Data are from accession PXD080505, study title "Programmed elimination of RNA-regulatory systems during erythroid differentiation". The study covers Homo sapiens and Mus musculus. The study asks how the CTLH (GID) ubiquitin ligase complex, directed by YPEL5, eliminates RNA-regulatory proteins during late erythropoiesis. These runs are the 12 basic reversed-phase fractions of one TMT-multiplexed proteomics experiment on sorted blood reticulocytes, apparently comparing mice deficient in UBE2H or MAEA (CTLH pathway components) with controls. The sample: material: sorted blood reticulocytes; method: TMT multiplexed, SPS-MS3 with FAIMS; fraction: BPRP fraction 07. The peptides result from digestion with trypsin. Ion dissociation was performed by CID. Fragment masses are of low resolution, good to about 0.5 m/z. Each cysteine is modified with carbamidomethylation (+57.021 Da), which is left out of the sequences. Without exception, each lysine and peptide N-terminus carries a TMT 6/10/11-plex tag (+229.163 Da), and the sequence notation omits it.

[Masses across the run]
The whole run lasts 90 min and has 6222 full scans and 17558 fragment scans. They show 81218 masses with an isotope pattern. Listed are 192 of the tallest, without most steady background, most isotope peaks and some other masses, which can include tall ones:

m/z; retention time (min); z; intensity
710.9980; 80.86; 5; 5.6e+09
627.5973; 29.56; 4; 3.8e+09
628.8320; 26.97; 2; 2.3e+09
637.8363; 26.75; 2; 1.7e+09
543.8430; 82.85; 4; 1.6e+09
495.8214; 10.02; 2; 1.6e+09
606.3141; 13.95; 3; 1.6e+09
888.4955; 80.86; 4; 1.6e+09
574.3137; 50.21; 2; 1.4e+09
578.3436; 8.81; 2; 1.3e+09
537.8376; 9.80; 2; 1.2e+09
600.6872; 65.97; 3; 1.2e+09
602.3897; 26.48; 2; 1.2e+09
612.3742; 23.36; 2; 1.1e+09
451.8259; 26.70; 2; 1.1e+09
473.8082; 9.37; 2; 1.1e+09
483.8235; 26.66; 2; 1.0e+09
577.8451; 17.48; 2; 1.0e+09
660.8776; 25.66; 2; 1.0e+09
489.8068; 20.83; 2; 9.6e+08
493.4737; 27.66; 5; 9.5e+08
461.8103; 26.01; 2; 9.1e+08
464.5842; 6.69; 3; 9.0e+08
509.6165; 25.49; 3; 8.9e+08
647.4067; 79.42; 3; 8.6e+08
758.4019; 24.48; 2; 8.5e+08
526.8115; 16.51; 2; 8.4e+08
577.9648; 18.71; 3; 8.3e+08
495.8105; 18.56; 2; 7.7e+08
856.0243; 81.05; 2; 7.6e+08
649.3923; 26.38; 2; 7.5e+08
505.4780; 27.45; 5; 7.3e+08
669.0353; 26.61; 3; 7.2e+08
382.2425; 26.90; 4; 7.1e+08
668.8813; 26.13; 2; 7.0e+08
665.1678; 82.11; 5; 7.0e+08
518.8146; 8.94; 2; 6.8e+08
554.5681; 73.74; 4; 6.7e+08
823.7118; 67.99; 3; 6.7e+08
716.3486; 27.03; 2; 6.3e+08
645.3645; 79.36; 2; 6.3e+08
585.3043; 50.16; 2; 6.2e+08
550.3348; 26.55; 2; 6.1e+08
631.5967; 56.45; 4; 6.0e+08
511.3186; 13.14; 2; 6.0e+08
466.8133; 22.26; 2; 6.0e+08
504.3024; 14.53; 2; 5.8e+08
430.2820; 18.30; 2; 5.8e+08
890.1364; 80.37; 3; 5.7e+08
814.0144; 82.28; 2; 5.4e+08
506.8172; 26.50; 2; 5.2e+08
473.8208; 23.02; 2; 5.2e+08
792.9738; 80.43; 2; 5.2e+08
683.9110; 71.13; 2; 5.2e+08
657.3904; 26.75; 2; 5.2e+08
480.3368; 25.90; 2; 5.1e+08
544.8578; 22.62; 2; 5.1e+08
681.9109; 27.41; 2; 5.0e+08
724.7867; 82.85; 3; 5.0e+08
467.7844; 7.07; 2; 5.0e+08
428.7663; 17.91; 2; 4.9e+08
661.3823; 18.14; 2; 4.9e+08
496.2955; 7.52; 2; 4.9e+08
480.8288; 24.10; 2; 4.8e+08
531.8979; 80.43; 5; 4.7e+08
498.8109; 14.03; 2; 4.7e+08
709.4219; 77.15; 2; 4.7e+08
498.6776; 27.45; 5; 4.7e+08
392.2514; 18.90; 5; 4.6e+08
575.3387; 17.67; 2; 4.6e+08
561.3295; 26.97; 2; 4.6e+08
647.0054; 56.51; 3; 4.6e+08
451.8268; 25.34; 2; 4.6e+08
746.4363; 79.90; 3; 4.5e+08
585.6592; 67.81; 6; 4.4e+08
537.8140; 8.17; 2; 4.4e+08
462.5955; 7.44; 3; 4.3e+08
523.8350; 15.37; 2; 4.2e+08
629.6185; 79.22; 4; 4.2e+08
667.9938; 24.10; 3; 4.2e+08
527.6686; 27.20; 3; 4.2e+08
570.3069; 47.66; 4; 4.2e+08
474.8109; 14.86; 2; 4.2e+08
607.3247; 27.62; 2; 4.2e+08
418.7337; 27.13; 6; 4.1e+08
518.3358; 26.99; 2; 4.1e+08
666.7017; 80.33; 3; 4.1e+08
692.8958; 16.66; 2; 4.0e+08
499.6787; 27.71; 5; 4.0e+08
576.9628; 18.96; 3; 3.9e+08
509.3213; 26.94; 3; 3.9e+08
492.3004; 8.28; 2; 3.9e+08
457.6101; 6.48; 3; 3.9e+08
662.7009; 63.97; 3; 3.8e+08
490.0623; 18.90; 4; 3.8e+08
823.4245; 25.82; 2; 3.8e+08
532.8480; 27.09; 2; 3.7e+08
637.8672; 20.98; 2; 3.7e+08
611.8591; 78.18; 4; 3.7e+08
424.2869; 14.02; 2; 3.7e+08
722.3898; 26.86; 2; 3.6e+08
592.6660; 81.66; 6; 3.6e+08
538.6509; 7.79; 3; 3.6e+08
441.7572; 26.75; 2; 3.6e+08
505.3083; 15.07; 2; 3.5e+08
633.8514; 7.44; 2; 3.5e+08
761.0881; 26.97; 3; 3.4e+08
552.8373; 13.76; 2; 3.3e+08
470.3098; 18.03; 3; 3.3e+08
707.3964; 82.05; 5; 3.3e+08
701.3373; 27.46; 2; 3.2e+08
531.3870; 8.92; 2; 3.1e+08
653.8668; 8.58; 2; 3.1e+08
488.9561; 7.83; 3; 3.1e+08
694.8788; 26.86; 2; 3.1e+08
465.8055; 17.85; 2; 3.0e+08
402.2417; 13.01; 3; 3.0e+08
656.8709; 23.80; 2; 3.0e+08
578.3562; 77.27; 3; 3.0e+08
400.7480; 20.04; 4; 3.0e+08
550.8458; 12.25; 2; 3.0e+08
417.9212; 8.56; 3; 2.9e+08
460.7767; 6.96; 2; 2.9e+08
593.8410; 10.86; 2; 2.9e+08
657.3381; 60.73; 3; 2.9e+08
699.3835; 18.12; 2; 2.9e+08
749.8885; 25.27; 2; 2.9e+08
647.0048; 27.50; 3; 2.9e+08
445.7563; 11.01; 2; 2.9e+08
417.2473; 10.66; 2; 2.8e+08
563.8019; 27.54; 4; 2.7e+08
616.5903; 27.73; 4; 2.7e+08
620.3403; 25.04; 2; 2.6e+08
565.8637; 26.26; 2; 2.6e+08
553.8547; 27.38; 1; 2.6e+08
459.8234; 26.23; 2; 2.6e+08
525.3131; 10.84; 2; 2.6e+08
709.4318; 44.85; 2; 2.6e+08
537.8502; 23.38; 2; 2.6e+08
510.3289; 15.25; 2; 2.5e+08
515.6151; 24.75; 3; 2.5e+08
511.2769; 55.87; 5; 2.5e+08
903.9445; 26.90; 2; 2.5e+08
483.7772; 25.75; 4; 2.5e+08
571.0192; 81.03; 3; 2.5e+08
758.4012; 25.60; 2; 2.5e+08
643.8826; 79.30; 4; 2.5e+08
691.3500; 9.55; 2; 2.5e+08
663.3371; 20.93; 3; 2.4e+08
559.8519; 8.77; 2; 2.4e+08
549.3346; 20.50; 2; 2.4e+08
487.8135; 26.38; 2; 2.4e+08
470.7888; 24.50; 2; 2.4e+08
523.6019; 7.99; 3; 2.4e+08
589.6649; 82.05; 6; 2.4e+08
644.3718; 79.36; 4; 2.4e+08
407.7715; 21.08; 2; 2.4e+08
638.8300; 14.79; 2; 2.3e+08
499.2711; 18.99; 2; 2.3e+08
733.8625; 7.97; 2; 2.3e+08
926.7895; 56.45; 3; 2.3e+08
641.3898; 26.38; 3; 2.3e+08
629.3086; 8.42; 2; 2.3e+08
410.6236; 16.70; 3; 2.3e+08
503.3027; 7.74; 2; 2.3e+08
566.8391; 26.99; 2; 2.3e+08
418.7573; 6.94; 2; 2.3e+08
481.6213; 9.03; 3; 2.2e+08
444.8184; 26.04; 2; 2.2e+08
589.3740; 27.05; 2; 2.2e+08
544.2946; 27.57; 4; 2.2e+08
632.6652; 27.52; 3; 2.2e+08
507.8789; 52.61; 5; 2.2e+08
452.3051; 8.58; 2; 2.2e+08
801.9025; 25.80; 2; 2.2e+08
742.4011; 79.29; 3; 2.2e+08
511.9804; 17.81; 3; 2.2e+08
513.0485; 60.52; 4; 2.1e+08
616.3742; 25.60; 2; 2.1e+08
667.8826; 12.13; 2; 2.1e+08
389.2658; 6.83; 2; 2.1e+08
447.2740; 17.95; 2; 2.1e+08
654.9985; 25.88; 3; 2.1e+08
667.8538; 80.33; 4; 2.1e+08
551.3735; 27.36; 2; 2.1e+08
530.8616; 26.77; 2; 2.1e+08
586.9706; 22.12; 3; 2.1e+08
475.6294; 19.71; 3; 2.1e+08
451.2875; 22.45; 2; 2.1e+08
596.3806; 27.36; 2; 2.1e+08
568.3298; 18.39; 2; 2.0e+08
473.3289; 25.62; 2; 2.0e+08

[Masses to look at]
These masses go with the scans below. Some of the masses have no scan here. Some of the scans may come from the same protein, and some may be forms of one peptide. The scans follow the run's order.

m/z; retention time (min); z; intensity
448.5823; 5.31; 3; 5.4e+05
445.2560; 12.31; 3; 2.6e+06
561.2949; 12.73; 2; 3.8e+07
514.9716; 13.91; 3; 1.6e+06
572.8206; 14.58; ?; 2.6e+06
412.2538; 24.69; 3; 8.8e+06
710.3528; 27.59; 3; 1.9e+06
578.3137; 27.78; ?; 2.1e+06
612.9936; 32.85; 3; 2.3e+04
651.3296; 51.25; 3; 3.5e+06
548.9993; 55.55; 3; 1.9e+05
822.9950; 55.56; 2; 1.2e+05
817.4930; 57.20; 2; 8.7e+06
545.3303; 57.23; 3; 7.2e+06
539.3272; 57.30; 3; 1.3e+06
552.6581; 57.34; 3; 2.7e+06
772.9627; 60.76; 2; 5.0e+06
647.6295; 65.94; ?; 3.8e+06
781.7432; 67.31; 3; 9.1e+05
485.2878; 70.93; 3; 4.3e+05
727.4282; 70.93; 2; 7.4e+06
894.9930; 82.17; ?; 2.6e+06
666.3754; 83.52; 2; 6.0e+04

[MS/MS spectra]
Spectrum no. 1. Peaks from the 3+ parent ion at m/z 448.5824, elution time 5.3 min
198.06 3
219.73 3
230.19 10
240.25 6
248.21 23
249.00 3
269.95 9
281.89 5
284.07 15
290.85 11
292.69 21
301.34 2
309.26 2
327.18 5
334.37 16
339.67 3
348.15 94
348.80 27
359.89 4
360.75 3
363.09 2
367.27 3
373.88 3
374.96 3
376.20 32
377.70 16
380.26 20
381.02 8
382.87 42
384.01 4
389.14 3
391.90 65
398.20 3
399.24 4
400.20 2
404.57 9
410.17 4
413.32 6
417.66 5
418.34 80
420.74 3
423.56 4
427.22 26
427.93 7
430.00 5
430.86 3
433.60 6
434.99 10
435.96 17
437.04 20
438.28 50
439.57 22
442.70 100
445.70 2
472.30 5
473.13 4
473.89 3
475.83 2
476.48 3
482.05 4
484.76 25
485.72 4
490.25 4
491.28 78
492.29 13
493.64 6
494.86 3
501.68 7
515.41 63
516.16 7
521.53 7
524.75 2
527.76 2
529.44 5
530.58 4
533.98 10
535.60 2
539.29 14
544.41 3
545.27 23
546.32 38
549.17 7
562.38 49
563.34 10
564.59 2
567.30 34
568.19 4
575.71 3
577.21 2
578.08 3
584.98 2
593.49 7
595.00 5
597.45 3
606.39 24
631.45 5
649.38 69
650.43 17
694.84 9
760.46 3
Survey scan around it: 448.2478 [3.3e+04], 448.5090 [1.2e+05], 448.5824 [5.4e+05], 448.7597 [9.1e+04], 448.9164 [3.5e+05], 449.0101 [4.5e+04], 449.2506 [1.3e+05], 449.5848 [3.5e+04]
Labelled peaks:
* 376.20 = y1+ +K
* 491.28 = y2+ +D
* 562.38 = y3+ +A
* 649.38 = y4+ +S
* 438.28 = b2+ +AH
* 567.30 = b3+ +E
* 284.07 = b3++
* 348.15 = b4++ +Q
* 391.90 = b5++ +S
* 427.22 = b6++ +A
* 484.76 = b7++ +D
* 545.27 = y3-NH3+
* 380.26 = y5-H2O++
* 382.87 = b5-H2O++
* 418.34 = b6-H2O++
* 539.29 = a3+
* 442.70 = prec-H2O+++
* 492.29 = y2+ isotope
* 563.34 = y3+ isotope
* 568.19 = b3+ isotope
* 650.43 = y4+ isotope
Possible identities:
1. AHEQSADK (0.99)
Protein: Rho GTPase-activating protein 21 (Arhgap21, Q6DFV3)

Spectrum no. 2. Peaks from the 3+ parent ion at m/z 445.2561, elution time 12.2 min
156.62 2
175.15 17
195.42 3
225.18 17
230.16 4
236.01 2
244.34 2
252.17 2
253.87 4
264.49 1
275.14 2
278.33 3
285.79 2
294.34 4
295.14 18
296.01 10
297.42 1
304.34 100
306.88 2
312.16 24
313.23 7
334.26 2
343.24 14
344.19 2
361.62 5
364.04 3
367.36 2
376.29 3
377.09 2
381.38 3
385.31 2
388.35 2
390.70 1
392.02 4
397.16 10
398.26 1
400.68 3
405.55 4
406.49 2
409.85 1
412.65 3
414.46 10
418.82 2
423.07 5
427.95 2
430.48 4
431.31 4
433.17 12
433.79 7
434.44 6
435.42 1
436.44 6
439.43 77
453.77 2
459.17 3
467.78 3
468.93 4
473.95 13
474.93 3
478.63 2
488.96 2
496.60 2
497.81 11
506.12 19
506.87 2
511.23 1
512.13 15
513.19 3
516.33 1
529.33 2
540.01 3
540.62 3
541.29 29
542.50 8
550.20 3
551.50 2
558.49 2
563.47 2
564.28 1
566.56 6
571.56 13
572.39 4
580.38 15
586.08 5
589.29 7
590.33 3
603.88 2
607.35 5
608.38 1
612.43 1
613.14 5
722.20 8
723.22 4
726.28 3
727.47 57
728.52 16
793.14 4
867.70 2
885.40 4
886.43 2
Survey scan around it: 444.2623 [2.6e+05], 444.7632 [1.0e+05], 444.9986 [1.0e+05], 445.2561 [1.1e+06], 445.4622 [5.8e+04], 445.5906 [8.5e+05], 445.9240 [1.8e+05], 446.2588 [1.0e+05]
Labelled peaks:
* 175.15 = y1+ +R
* 312.16 = y2+ +H
* 225.18 = y3++ +H
* 506.12 = y4+ +G
* 607.35 = y5+ +T
* 304.34 = y5++
* 361.62 = y6++ +D
* 397.16 = y7++ +A
* 343.24 = b1+ +L
* 541.29 = b3+ +VV
* 727.47 = b5+ +AD
* 512.13 = b8++ +TGH
* 580.38 = b9++ +H
* 571.56 = b9-H2O++
* 295.14 = y2-NH3+ or y5-H2O++
* 414.46 = a2+ or b6++
* 439.43 = prec-H2O+++
* 608.38 = y5+ isotope
* 728.52 = b5+ isotope
Possible identities:
1. LVVADTGHHR (0.99)
Protein: NHL repeat-containing protein 2 (Nhlrc2, Q8BZW8)

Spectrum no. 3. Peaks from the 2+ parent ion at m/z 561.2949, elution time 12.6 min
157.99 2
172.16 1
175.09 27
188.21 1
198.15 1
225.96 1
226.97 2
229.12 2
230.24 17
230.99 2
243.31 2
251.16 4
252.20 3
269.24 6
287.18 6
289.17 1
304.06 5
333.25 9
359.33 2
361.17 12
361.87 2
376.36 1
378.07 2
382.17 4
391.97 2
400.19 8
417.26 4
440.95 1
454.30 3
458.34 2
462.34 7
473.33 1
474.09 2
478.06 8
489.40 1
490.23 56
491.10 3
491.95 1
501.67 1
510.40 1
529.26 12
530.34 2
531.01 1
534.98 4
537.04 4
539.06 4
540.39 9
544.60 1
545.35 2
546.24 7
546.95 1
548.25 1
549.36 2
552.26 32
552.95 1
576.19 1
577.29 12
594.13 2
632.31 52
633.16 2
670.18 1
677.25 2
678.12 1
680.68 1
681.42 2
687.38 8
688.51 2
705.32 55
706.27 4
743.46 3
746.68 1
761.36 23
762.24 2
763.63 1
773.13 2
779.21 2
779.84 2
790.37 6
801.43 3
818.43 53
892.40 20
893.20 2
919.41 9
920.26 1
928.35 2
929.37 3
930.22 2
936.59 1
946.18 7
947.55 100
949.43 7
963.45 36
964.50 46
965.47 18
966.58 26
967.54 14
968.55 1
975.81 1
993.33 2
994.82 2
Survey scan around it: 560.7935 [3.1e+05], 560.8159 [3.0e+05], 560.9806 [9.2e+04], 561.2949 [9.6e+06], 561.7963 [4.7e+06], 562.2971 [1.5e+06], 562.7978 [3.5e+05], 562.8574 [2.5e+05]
Labelled peaks:
* 175.09 = y1+ +R
* 304.06 = y2+ +E
* 417.26 = y3+ +L
* 545.35 = y4+ +Q
* 632.31 = y5+ +S
* 761.36 = y6+ +E
* 361.17 = b1+ +M
* 490.23 = b2+ +E
* 577.29 = b3+ +S
* 705.32 = b4+ +Q
* 818.43 = b5+ +L
* 947.55 = b6+ +E
* 287.18 = y2-NH3+
* 400.19 = y3-NH3+
* 687.38 = b4-H2O+
* 801.43 = b5-NH3+
* 929.37 = b6-H2O+
* 333.25 = a1+
* 462.34 = a2+
* 549.36 = a3+
* 790.37 = a5+
* 919.41 = a6+
* 552.26 = prec-H2O++
* 491.10 = b2+ isotope
* 633.16 = y5+ isotope
* 688.51 = b4-H2O+ isotope
* 706.27 = b4+ isotope
* 762.24 = y6+ isotope
* 930.22 = b6-H2O+ isotope
Possible identities:
1. MESQLER (0.99)
Protein: Structural maintenance of chromosomes protein 4 (Smc4, Q8CG47)

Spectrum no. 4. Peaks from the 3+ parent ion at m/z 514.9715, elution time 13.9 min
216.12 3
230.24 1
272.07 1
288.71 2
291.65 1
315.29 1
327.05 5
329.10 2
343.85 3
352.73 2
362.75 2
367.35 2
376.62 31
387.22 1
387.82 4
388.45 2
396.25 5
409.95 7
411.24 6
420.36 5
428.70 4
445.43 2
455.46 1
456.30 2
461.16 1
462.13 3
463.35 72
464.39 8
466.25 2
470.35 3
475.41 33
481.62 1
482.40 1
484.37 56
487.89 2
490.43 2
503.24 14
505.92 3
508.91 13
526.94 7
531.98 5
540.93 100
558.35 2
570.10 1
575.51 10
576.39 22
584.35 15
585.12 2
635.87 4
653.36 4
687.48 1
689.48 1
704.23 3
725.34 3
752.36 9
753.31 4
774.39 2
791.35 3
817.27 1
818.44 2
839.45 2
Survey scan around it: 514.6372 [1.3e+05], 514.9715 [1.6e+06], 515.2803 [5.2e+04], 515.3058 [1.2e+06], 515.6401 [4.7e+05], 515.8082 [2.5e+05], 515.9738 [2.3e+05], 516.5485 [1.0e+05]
Labelled peaks:
* 463.35 = y2+ +SK
* 576.39 = y3+ +L
* 352.73 = y4++ +Q
* 396.25 = y5++ +S
* 653.36 = b4+
* 752.36 = b5+ +V
* 376.62 = b5++
* 420.36 = b6++ +S
* 484.37 = b7++ +Q
* 540.93 = b8++ +L
* 584.35 = b9++ +S
* 558.35 = y3-H2O+
* 475.41 = b7-H2O++
* 575.51 = b9-H2O++
* 508.91 = prec-H2O+++
* 464.39 = y2+ isotope
* 753.31 = b5+ isotope
Possible identities:
1. HNTAVSQLSK (0.99)
Protein: Structural maintenance of chromosomes protein 4 (Smc4, Q8CG47)

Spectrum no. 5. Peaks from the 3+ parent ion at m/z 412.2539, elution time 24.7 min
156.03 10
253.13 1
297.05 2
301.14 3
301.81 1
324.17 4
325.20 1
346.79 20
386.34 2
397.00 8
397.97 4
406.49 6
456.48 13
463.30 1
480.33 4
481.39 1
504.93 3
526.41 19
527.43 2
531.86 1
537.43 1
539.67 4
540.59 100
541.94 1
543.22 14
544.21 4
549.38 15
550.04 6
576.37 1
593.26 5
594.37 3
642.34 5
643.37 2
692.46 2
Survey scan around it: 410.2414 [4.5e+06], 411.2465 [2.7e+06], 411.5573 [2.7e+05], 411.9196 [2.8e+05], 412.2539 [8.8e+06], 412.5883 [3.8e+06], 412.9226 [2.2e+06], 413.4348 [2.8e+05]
Labelled peaks:
* 156.03 = y1+ +H
* 324.17 = y3+ +PA
* 480.33 = y4+ +R
* 593.26 = y5+ +I
* 297.05 = y5++
* 346.79 = y6++ +V
* 301.14 = b1+ +A
* 543.22 = b3+ +LE
* 642.34 = b4+ +V
* 456.48 = b6++ +IR
* 504.93 = b7++ +P
* 540.59 = b8++ +A
* 406.49 = prec-H2O+++
* 481.39 = y4+ isotope
* 544.21 = b3+ isotope
* 643.37 = b4+ isotope
Possible identities:
1. ALEVIRPAH (0.99)
Protein: Eukaryotic translation initiation factor 3 subunit A (Eif3a, P23116)

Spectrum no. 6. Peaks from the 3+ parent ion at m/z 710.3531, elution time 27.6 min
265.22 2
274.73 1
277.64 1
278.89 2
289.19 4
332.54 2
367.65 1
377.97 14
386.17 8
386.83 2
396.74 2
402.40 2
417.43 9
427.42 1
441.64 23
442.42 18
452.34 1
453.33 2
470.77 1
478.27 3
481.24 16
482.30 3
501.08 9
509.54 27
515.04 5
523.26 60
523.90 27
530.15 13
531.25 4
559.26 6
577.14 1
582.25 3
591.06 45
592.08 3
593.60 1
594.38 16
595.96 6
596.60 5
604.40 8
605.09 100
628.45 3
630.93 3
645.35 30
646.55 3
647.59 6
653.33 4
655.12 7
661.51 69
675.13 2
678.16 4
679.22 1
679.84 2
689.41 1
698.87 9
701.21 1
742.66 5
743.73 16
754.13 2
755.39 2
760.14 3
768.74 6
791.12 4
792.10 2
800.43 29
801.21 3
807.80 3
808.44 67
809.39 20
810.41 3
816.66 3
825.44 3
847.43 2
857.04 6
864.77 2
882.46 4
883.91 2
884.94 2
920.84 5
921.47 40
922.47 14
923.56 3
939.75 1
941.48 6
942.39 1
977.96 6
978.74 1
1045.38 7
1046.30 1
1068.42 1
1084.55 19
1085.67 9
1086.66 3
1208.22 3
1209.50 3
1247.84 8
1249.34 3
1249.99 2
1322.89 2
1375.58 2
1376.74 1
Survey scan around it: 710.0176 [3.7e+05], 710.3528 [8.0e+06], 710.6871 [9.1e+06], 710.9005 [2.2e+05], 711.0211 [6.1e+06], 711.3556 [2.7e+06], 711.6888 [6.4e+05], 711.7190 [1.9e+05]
Labelled peaks:
* 289.19 = y2+ +NR
* 417.43 = y3+ +Q
* 530.15 = y4+ +L
* 645.35 = y5+ +D
* 808.44 = y6+ +Y
* 921.47 = y7+ +I
* 1084.55 = y8+ +Y
* 481.24 = b2+ +NH
* 594.38 = b3+ +I
* 377.97 = b4++ +C
* 882.46 = b5+ +Q
* 441.64 = b5++
* 523.26 = b6++ +Y
* 605.09 = b7++ +Y
* 661.51 = b8++ +I
* 800.43 = b10++ +YD
* 857.04 = b11++ +L
* 977.96 = b13++ +QN
* 453.33 = a2+
* 482.30 = b2+ isotope
* 531.25 = y4+ isotope
* 646.55 = y5+ isotope
* 809.39 = y6+ isotope
* 922.47 = y7+ isotope
* 1085.67 = y8+ isotope
Possible identities:
1. NHICQYYIYDLQNR (0.99)
Protein: Structural maintenance of chromosomes protein 4 (Smc4, Q8CG47)

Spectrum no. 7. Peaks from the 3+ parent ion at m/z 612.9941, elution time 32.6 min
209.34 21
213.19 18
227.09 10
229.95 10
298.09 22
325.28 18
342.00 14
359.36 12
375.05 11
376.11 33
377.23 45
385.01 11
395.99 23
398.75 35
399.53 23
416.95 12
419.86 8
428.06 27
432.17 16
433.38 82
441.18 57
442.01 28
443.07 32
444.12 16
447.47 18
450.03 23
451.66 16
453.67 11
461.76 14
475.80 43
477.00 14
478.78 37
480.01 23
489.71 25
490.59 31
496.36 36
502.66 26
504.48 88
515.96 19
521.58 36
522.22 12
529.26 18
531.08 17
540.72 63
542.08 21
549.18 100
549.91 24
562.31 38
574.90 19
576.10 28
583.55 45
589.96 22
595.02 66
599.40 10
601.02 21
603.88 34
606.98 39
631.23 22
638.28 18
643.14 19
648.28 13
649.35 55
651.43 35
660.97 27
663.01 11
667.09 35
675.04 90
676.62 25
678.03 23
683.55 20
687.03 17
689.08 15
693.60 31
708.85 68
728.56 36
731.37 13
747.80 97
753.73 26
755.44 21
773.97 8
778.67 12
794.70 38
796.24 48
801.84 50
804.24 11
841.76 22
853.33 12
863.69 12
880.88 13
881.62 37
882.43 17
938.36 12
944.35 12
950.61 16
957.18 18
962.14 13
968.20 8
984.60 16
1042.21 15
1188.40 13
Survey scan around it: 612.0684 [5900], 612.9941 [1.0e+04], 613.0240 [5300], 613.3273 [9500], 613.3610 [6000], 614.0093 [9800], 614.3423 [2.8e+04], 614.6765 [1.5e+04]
Labelled peaks:
* 376.11 = y1+ +K
* 433.38 = y2+ +G
* 562.31 = y3+ +E
* 649.35 = y4+ +S
* 796.24 = y5+ +F
* 398.75 = y5++
* 478.78 = y6++ +C
* 747.80 = y11++
* 881.62 = b6+
* 441.18 = b6++
* 521.58 = b7++ +C
* 595.02 = b8++ +F
* 638.28 = b9++ +S
* 731.37 = b11++ +EG
* 606.98 = prec-H2O+++
* 882.43 = b6+ isotope
Possible identities:
1. NVPNNLCFSEGK (0.99)
Protein: Ubiquitin carboxyl-terminal hydrolase 45 (Usp45, Q8K387)

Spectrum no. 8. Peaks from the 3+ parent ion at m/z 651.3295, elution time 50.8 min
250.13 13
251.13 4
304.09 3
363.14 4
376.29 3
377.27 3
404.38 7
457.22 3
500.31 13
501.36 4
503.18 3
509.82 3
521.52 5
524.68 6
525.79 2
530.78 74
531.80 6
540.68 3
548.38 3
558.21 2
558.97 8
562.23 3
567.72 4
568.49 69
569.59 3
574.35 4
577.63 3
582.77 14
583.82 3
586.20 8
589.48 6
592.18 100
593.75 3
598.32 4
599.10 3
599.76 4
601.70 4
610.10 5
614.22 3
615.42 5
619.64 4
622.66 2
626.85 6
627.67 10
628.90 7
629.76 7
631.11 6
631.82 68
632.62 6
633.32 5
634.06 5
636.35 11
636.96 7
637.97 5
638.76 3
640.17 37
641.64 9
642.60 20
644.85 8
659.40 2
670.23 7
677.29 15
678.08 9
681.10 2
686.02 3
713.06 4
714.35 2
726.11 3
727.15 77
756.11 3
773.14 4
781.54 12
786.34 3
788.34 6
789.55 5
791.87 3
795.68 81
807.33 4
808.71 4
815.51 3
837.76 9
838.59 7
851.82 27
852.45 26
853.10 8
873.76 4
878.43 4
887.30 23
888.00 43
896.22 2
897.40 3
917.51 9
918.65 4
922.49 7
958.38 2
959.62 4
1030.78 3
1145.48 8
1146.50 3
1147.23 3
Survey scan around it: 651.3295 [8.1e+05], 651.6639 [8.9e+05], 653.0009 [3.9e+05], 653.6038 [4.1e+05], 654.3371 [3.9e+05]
Labelled peaks:
* 250.13 = y2+ +AC
* 363.14 = y3+ +L
* 500.31 = y4+ +H
* 922.49 = y8+
* 582.77 = y10++ +EI
* 659.40 = b5+
* 917.51 = b7+ +EE
* 677.29 = b11++
* 727.15 = b12++ +V
* 795.68 = b13++ +H
* 530.78 = b13+++
* 851.82 = b14++ +L
* 568.49 = b14+++
* 887.30 = b15++ +A
* 592.18 = b15+++
* 641.64 = b10++ or b5-H2O+
* 501.36 = y4+ isotope
* 918.65 = b7+ isotope
Possible identities:
1. AGVTTEEIDHAVHLAC (0.99)
Protein: Methionine aminopeptidase 1 (Metap1, Q8BP48)

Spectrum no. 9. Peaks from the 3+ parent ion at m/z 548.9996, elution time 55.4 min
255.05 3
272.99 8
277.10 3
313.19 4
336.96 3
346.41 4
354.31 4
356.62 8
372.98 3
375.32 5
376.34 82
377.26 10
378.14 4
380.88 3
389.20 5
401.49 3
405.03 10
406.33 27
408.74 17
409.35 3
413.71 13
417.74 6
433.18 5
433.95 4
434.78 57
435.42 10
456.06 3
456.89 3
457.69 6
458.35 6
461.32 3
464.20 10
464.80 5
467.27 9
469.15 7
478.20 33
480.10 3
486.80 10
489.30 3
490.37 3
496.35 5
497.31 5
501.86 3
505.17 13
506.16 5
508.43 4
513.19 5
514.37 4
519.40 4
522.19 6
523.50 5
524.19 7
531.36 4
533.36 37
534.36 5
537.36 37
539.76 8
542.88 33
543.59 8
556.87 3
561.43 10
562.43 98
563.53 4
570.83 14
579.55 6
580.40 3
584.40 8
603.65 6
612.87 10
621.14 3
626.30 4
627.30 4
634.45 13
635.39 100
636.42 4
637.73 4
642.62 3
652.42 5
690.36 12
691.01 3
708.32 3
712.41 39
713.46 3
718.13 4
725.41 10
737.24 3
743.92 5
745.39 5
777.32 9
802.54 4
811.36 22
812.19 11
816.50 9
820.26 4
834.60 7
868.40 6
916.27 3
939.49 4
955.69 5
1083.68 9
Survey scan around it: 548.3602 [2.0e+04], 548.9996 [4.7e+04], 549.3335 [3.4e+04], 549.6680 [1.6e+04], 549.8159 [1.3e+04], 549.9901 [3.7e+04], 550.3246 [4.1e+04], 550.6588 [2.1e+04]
Labelled peaks:
* 376.34 = y1+ +K
* 562.43 = y2+ +W
* 690.36 = y3+ +Q
* 777.32 = y4+ +S
* 467.27 = y6++ +VG
* 584.40 = b4+
* 712.41 = b5+ +Q
* 356.62 = b5++
* 811.36 = b6+ +V
* 406.33 = b6++
* 434.78 = b7++ +G
* 478.20 = b8++ +S
* 1083.68 = b9+ +Q
* 635.39 = b10++ +W
* 408.74 = y5-H2O++
* 533.36 = b9-H2O++
* 377.26 = y1+ isotope
* 563.53 = y2+ isotope
* 713.46 = b5+ isotope
* 812.19 = b6+ isotope
Possible identities:
1. LVAAQVGSQWK (0.99)
Protein: Tumor necrosis factor receptor superfamily member 21 (Tnfrsf21, Q9EPU5)

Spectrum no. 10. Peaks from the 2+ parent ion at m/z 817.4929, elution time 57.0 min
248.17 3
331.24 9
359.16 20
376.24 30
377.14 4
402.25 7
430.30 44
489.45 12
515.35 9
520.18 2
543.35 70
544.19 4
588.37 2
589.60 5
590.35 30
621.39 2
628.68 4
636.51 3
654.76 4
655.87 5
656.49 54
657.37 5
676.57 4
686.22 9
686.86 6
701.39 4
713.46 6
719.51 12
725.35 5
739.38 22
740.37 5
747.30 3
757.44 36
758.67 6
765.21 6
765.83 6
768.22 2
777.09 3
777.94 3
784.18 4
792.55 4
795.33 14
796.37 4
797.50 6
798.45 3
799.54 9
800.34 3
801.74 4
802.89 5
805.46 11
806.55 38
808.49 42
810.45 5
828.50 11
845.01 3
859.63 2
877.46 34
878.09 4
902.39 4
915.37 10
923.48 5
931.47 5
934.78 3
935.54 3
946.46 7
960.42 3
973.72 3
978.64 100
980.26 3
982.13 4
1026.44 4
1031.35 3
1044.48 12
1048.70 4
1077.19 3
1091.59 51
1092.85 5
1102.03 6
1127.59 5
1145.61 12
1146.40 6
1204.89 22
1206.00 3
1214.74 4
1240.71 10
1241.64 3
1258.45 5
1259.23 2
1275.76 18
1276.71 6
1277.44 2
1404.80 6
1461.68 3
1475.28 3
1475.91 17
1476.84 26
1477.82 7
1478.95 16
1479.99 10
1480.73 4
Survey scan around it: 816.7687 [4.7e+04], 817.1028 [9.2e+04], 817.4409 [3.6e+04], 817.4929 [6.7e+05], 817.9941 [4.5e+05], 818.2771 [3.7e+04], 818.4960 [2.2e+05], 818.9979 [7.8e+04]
Labelled peaks:
* 376.24 = y1+ +K
* 489.45 = y2+ +L
* 590.35 = y3+ +T
* 719.51 = y4+ +E
* 806.55 = y5+ +S
* 877.46 = y6+ +A
* 978.64 = y7+ +T
* 1091.59 = y8+ +I
* 1204.89 = y9+ +L
* 1275.76 = y10+ +A
* 359.16 = b1+ +E
* 430.30 = b2+ +A
* 543.35 = b3+ +L
* 656.49 = b4+ +I
* 757.44 = b5+ +T
* 828.50 = b6+ +A
* 915.37 = b7+ +S
* 1044.48 = b8+ +E
* 1145.61 = b9+ +T
* 701.39 = y4-H2O+
* 859.63 = y6-H2O+
* 739.38 = b5-H2O+
* 810.45 = b6-H2O+
* 1127.59 = b9-H2O+
* 1240.71 = b10-H2O+
* 331.24 = a1+
* 402.25 = a2+
* 515.35 = a3+
* 808.49 = prec-H2O++
* 377.14 = y1+ isotope
* 544.19 = b3+ isotope
* 657.37 = b4+ isotope
* 740.37 = b5-H2O+ isotope
* 1206.00 = y9+ isotope
* 1241.64 = b10-H2O+ isotope
* 1276.71 = y10+ isotope
Possible identities:
1. EALITASETLK (0.99)
Protein: Structural maintenance of chromosomes protein 4 (Smc4, Q8CG47)

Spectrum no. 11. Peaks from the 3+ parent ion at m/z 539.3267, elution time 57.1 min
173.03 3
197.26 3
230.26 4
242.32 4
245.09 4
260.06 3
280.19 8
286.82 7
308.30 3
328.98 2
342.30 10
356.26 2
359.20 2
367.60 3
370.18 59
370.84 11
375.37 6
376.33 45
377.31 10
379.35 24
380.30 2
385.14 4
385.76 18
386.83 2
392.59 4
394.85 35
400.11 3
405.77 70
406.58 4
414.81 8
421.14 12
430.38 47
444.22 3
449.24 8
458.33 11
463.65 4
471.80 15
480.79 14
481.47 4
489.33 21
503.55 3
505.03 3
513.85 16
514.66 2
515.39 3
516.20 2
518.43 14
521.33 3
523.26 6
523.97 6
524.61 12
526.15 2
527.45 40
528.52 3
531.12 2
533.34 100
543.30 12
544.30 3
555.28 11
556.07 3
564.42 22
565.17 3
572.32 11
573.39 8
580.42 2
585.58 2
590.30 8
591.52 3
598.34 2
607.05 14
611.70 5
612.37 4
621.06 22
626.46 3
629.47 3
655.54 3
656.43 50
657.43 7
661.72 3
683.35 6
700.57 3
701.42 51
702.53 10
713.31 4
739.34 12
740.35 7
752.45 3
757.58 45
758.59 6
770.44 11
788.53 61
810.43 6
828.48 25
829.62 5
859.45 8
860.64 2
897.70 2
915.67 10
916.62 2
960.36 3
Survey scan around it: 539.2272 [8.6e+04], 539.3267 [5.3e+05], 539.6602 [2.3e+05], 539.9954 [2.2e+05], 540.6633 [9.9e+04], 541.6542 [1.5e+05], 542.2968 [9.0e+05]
Relative to scan 10, the neutral mass is about 18.01 Da lighter. Shared peaks include that scan's b1+, b3+, b4+, b5+, b6+, b7+, y1+ and y2+. Moved by the same mass: scan 10's y4+ to 701.42, y5+ to 788.53, y6+ to 859.45.
Labelled peaks:
* 376.33 = y1+ +K
* 489.33 = y2+ +L
* 701.42 = y4+ +E(-h2o)T
* 788.53 = y5+ +S
* 394.85 = y5++
* 859.45 = y6+ +A
* 430.38 = y6++
* 480.79 = y7++ +T
* 629.47 = y10++ +ALI
* 359.20 = b1+ +E
* 543.30 = b3+ +AL
* 656.43 = b4+ +I
* 757.58 = b5+ +T
* 379.35 = b5++
* 828.48 = b6+ +A
* 414.81 = b6++
* 915.67 = b7+ +S
* 458.33 = b7++
* 513.85 = b8++ +E(-h2o)
* 564.42 = b9++ +T
* 621.06 = b10++ +L
* 770.44 = y5-H2O+
* 385.76 = y5-H2O++
* 471.80 = y7-H2O++
* 370.18 = b5-H2O++
* 405.77 = b6-H2O++
* 515.39 = a3+
* 533.34 = prec-H2O+++
* 377.31 = y1+ isotope
* 544.30 = b3+ isotope
* 657.43 = b4+ isotope
* 702.53 = y4+ isotope
* 758.59 = b5+ isotope
* 829.62 = b6+ isotope
* 860.64 = y6+ isotope
* 916.62 = b7+ isotope
Possible identities:
1. EALITASE(-h2o)TLK (0.60)
2. EALITASET(-h2o)LK (0.25)
The peaks do not settle the modification site.
Protein: Structural maintenance of chromosomes protein 4 (Smc4, Q8CG47)

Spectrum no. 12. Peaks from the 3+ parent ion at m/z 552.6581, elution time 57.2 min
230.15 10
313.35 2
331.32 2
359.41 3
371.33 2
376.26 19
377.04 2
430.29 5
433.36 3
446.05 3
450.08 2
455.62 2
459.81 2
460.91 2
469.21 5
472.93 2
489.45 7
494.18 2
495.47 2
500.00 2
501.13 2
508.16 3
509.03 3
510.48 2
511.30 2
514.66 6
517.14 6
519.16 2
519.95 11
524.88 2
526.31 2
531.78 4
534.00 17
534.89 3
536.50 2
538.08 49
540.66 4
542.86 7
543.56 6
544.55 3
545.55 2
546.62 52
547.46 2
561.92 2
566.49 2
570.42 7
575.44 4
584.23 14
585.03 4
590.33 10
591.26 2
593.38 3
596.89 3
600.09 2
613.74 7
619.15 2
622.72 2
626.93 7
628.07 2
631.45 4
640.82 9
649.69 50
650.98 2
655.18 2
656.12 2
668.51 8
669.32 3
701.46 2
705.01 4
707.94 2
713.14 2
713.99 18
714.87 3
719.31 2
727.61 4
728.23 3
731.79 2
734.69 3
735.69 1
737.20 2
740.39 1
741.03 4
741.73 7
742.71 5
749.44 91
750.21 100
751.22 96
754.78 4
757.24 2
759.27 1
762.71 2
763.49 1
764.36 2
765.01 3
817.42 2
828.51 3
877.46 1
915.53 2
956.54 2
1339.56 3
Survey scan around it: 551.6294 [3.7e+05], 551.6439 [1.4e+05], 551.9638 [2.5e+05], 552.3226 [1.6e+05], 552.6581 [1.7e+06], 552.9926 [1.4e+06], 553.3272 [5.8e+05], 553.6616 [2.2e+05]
Against scan 10, this peptide measures about 21.98 Da heavier. The peaks in common include scan 10's b2+, b3+, y1+, y2+ and y3+.
Labelled peaks:
* 376.26 = y1+ +K
* 489.45 = y2+ +L
* 590.33 = y3+ +T
* 649.69 = y10++
* 430.29 = b2+ +EA
* 543.56 = b3+ +L
* 534.00 = b8++
* 584.23 = b9++ +T
* 331.32 = a1+
* 546.62 = prec-H2O+++
* 544.55 = b3+ isotope
* 591.26 = y3+ isotope
Possible identities:
1. EALITASETLK with a sodium ion in place of a proton (+21.982 Da); the site is not settled (0.90)
Protein: Structural maintenance of chromosomes protein 4 (Smc4, Q8CG47)

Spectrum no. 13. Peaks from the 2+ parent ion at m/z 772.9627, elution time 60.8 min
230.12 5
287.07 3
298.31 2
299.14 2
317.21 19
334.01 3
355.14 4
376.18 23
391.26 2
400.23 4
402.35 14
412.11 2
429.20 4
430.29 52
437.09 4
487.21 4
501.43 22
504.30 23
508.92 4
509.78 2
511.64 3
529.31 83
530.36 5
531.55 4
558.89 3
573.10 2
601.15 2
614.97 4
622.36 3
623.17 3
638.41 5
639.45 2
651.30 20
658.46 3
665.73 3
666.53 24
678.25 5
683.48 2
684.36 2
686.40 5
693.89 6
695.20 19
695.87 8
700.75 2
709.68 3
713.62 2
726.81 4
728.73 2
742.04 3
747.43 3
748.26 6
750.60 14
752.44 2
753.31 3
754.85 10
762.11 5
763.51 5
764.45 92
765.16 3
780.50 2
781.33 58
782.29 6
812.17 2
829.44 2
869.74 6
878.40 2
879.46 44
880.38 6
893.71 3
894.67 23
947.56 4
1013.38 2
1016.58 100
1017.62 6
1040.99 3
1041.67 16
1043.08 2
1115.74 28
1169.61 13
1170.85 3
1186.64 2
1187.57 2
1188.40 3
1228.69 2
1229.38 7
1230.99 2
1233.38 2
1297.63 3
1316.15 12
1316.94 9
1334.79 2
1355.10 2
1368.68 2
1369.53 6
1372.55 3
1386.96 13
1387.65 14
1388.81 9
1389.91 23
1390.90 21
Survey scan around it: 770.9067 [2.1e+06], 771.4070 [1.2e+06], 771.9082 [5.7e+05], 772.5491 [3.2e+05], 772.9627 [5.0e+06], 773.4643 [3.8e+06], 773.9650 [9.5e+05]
Labelled peaks:
* 376.18 = y1+ +K
* 504.30 = y2+ +Q
* 651.30 = y3+ +F
* 764.45 = y4+ +L
* 879.46 = y5+ +D
* 1016.58 = y6+ +H
* 1115.74 = y7+ +V
* 1228.69 = y8+ +L
* 317.21 = b1+ +S
* 430.29 = b2+ +L
* 529.31 = b3+ +V
* 666.53 = b4+ +H
* 781.33 = b5+ +D
* 894.67 = b6+ +L
* 1041.67 = b7+ +F
* 1169.61 = b8+ +Q
* 747.43 = y4-NH3+
* 402.35 = a2+
* 501.43 = a3+
* 638.41 = a4+
* 530.36 = b3+ isotope
* 782.29 = b5+ isotope
* 880.38 = y5+ isotope
* 1017.62 = y6+ isotope
Possible identities:
1. SLVHDLFQK (0.99)
Protein: Structural maintenance of chromosomes protein 4 (Smc4, Q8CG47)

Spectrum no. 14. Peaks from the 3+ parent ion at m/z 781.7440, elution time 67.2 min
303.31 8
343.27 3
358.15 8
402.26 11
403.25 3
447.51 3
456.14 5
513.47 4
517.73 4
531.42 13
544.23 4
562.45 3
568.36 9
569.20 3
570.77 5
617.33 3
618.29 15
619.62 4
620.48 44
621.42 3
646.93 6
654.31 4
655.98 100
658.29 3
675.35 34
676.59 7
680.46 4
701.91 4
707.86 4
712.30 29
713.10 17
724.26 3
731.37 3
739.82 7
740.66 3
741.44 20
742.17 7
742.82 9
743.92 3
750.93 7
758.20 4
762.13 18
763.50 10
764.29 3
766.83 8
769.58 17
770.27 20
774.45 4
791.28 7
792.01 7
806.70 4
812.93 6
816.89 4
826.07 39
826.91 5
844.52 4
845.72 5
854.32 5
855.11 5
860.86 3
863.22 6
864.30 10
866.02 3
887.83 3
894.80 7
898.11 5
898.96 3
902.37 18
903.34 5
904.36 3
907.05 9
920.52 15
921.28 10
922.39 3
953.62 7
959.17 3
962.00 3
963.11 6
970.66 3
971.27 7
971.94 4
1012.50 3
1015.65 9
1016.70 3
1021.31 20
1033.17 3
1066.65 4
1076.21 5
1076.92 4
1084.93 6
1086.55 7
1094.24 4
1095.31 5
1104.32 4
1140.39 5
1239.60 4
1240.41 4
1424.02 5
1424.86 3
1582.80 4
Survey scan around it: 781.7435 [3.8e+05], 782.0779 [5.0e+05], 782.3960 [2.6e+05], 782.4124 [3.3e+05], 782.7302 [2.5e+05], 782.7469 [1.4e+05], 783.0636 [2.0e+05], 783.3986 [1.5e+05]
Labelled peaks:
* 303.31 = y2+ +QR
* 402.26 = y3+ +V
* 531.42 = y4+ +E
* 618.29 = y5+ +S
* 675.35 = y6+ +G
* 762.13 = y7+ +S
* 920.52 = y9+ +GT
* 358.15 = b1+ +Q
* 568.36 = b3+ +PI
* 1239.60 = b9+
* 620.48 = b9++
* 655.98 = b10++ +A
* 712.30 = b11++ +L
* 907.05 = b16++
* 1021.31 = b18++ +EV
* 902.37 = y9-H2O+
* 826.07 = b14-H2O++
* 403.25 = y3+ isotope
* 569.20 = b3+ isotope
* 903.34 = y9-H2O+ isotope
* 1240.41 = b9+ isotope
Possible identities:
1. QPISSPWDVALGTSGSEVQR (0.99)
Protein: NHL repeat-containing protein 2 (Nhlrc2, Q8BZW8)

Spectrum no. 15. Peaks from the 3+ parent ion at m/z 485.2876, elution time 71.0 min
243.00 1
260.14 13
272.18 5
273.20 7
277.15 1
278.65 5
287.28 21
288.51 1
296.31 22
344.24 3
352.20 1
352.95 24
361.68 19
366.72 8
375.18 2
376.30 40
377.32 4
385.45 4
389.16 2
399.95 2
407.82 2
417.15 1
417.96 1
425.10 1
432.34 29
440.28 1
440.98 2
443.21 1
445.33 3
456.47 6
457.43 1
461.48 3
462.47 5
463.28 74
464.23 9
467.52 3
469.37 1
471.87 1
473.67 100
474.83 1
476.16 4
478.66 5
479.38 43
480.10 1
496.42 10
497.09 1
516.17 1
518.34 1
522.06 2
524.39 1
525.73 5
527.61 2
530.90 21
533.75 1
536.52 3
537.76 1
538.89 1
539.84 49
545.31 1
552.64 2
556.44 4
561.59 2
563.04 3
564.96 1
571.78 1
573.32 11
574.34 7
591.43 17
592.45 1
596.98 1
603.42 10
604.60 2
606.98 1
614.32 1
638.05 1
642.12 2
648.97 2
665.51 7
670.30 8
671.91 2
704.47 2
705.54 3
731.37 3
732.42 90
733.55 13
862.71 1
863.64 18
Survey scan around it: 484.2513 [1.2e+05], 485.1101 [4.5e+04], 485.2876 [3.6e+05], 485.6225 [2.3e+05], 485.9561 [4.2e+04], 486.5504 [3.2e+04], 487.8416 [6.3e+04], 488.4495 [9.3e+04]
Labelled peaks:
* 376.30 = y1+ +K
* 463.28 = y2+ +S
* 591.43 = y3+ +Q
* 296.31 = y3++
* 361.68 = y4++ +M
* 556.44 = y7++ +LFE
* 456.47 = b2+ +LL
* 603.42 = b3+ +F
* 732.42 = b4+ +E
* 366.72 = b4++
* 863.64 = b5+ +M
* 432.34 = b5++
* 496.42 = b6++ +Q
* 539.84 = b7++ +S
* 445.33 = y2-H2O+
* 573.32 = y3-H2O+
* 352.95 = y4-H2O++
* 530.90 = b7-H2O++
* 479.38 = prec-H2O+++
* 377.32 = y1+ isotope
* 457.43 = b2+ isotope
* 464.23 = y2+ isotope
* 592.45 = y3+ isotope
* 604.60 = b3+ isotope
* 733.55 = b4+ isotope
Possible identities:
1. LLFEMQSK (0.99)
Protein: Optineurin (Optn, Q8K3K8)

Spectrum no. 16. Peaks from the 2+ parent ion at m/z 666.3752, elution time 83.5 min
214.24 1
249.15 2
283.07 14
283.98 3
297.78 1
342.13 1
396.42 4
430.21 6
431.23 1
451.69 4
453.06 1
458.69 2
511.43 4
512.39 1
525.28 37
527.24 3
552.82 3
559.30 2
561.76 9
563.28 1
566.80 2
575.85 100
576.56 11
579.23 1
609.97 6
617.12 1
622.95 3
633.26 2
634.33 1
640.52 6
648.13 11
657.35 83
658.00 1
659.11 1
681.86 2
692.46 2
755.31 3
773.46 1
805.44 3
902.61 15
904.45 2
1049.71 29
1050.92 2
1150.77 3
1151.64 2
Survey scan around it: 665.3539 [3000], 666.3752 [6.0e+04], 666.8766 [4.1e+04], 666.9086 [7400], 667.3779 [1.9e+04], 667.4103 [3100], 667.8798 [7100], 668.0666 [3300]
Labelled peaks:
* 283.07 = y2+ +TY
* 430.21 = y3+ +F
* 692.46 = y5+ +DF
* 805.44 = y6+ +L
* 640.52 = b4+
* 902.61 = b6+ +DF
* 1049.71 = b7+ +F
* 1150.77 = b8+ +T
* 559.30 = y4-H2O+
* 657.35 = prec-H2O++
* 431.23 = y3+ isotope
* 1151.64 = b8+ isotope
Possible identities:
1. VVVLDFFTY (0.99)
Protein: NHL repeat-containing protein 2 (Nhlrc2, Q8BZW8)

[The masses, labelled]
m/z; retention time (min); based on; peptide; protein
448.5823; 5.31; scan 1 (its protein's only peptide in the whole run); AHEQSADK; Arhgap21 (rests on one peptide)
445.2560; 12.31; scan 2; LVVADTGHHR; Nhlrc2
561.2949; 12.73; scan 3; MESQLER; Smc4
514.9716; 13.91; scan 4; HNTAVSQLSK; Smc4
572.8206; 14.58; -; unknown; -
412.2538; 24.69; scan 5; ALEVIRPAH; Eif3a
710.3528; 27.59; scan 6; NHICQYYIYDLQNR; Smc4
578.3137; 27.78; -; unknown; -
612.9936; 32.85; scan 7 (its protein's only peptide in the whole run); NVPNNLCFSEGK; Usp45 (rests on one peptide)
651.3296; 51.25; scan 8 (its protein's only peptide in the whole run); AGVTTEEIDHAVHLAC; Metap1 (rests on one peptide)
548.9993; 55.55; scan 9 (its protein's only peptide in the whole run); LVAAQVGSQWK; Tnfrsf21 (rests on one peptide)
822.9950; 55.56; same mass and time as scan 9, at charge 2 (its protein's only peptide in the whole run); LVAAQVGSQWK; Tnfrsf21 (rests on one peptide)
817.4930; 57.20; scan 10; EALITASETLK; Smc4
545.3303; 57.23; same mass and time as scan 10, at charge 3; EALITASETLK; Smc4
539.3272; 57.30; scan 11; EALITASE(-h2o)TLK (site uncertain); Smc4
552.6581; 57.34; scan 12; EALITASETLK plus a sodium ion in place of a proton (+21.982 Da), site not determined; Smc4
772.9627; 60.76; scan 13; SLVHDLFQK; Smc4
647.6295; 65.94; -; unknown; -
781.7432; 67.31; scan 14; QPISSPWDVALGTSGSEVQR; Nhlrc2
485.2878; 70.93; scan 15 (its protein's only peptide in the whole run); LLFEMQSK; Optn (rests on one peptide)
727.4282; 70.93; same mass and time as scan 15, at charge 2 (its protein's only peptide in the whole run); LLFEMQSK; Optn (rests on one peptide)
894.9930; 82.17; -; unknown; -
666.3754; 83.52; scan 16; VVVLDFFTY; Nhlrc2

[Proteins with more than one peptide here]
- Scans 2, 14 and 16: 3 peptides of NHL repeat-containing protein 2 (Nhlrc2, Q8BZW8). These scans cover residues 80-88, 238-247 and 333-352 of its 725 residues.
- Scans 3, 4, 6, 10, 11, 12 and 13: 5 peptides of Structural maintenance of chromosomes protein 4 (Smc4, Q8CG47). These scans cover residues 318-331, 511-520, 523-533, 572-580 and 777-783 of its 1286 residues.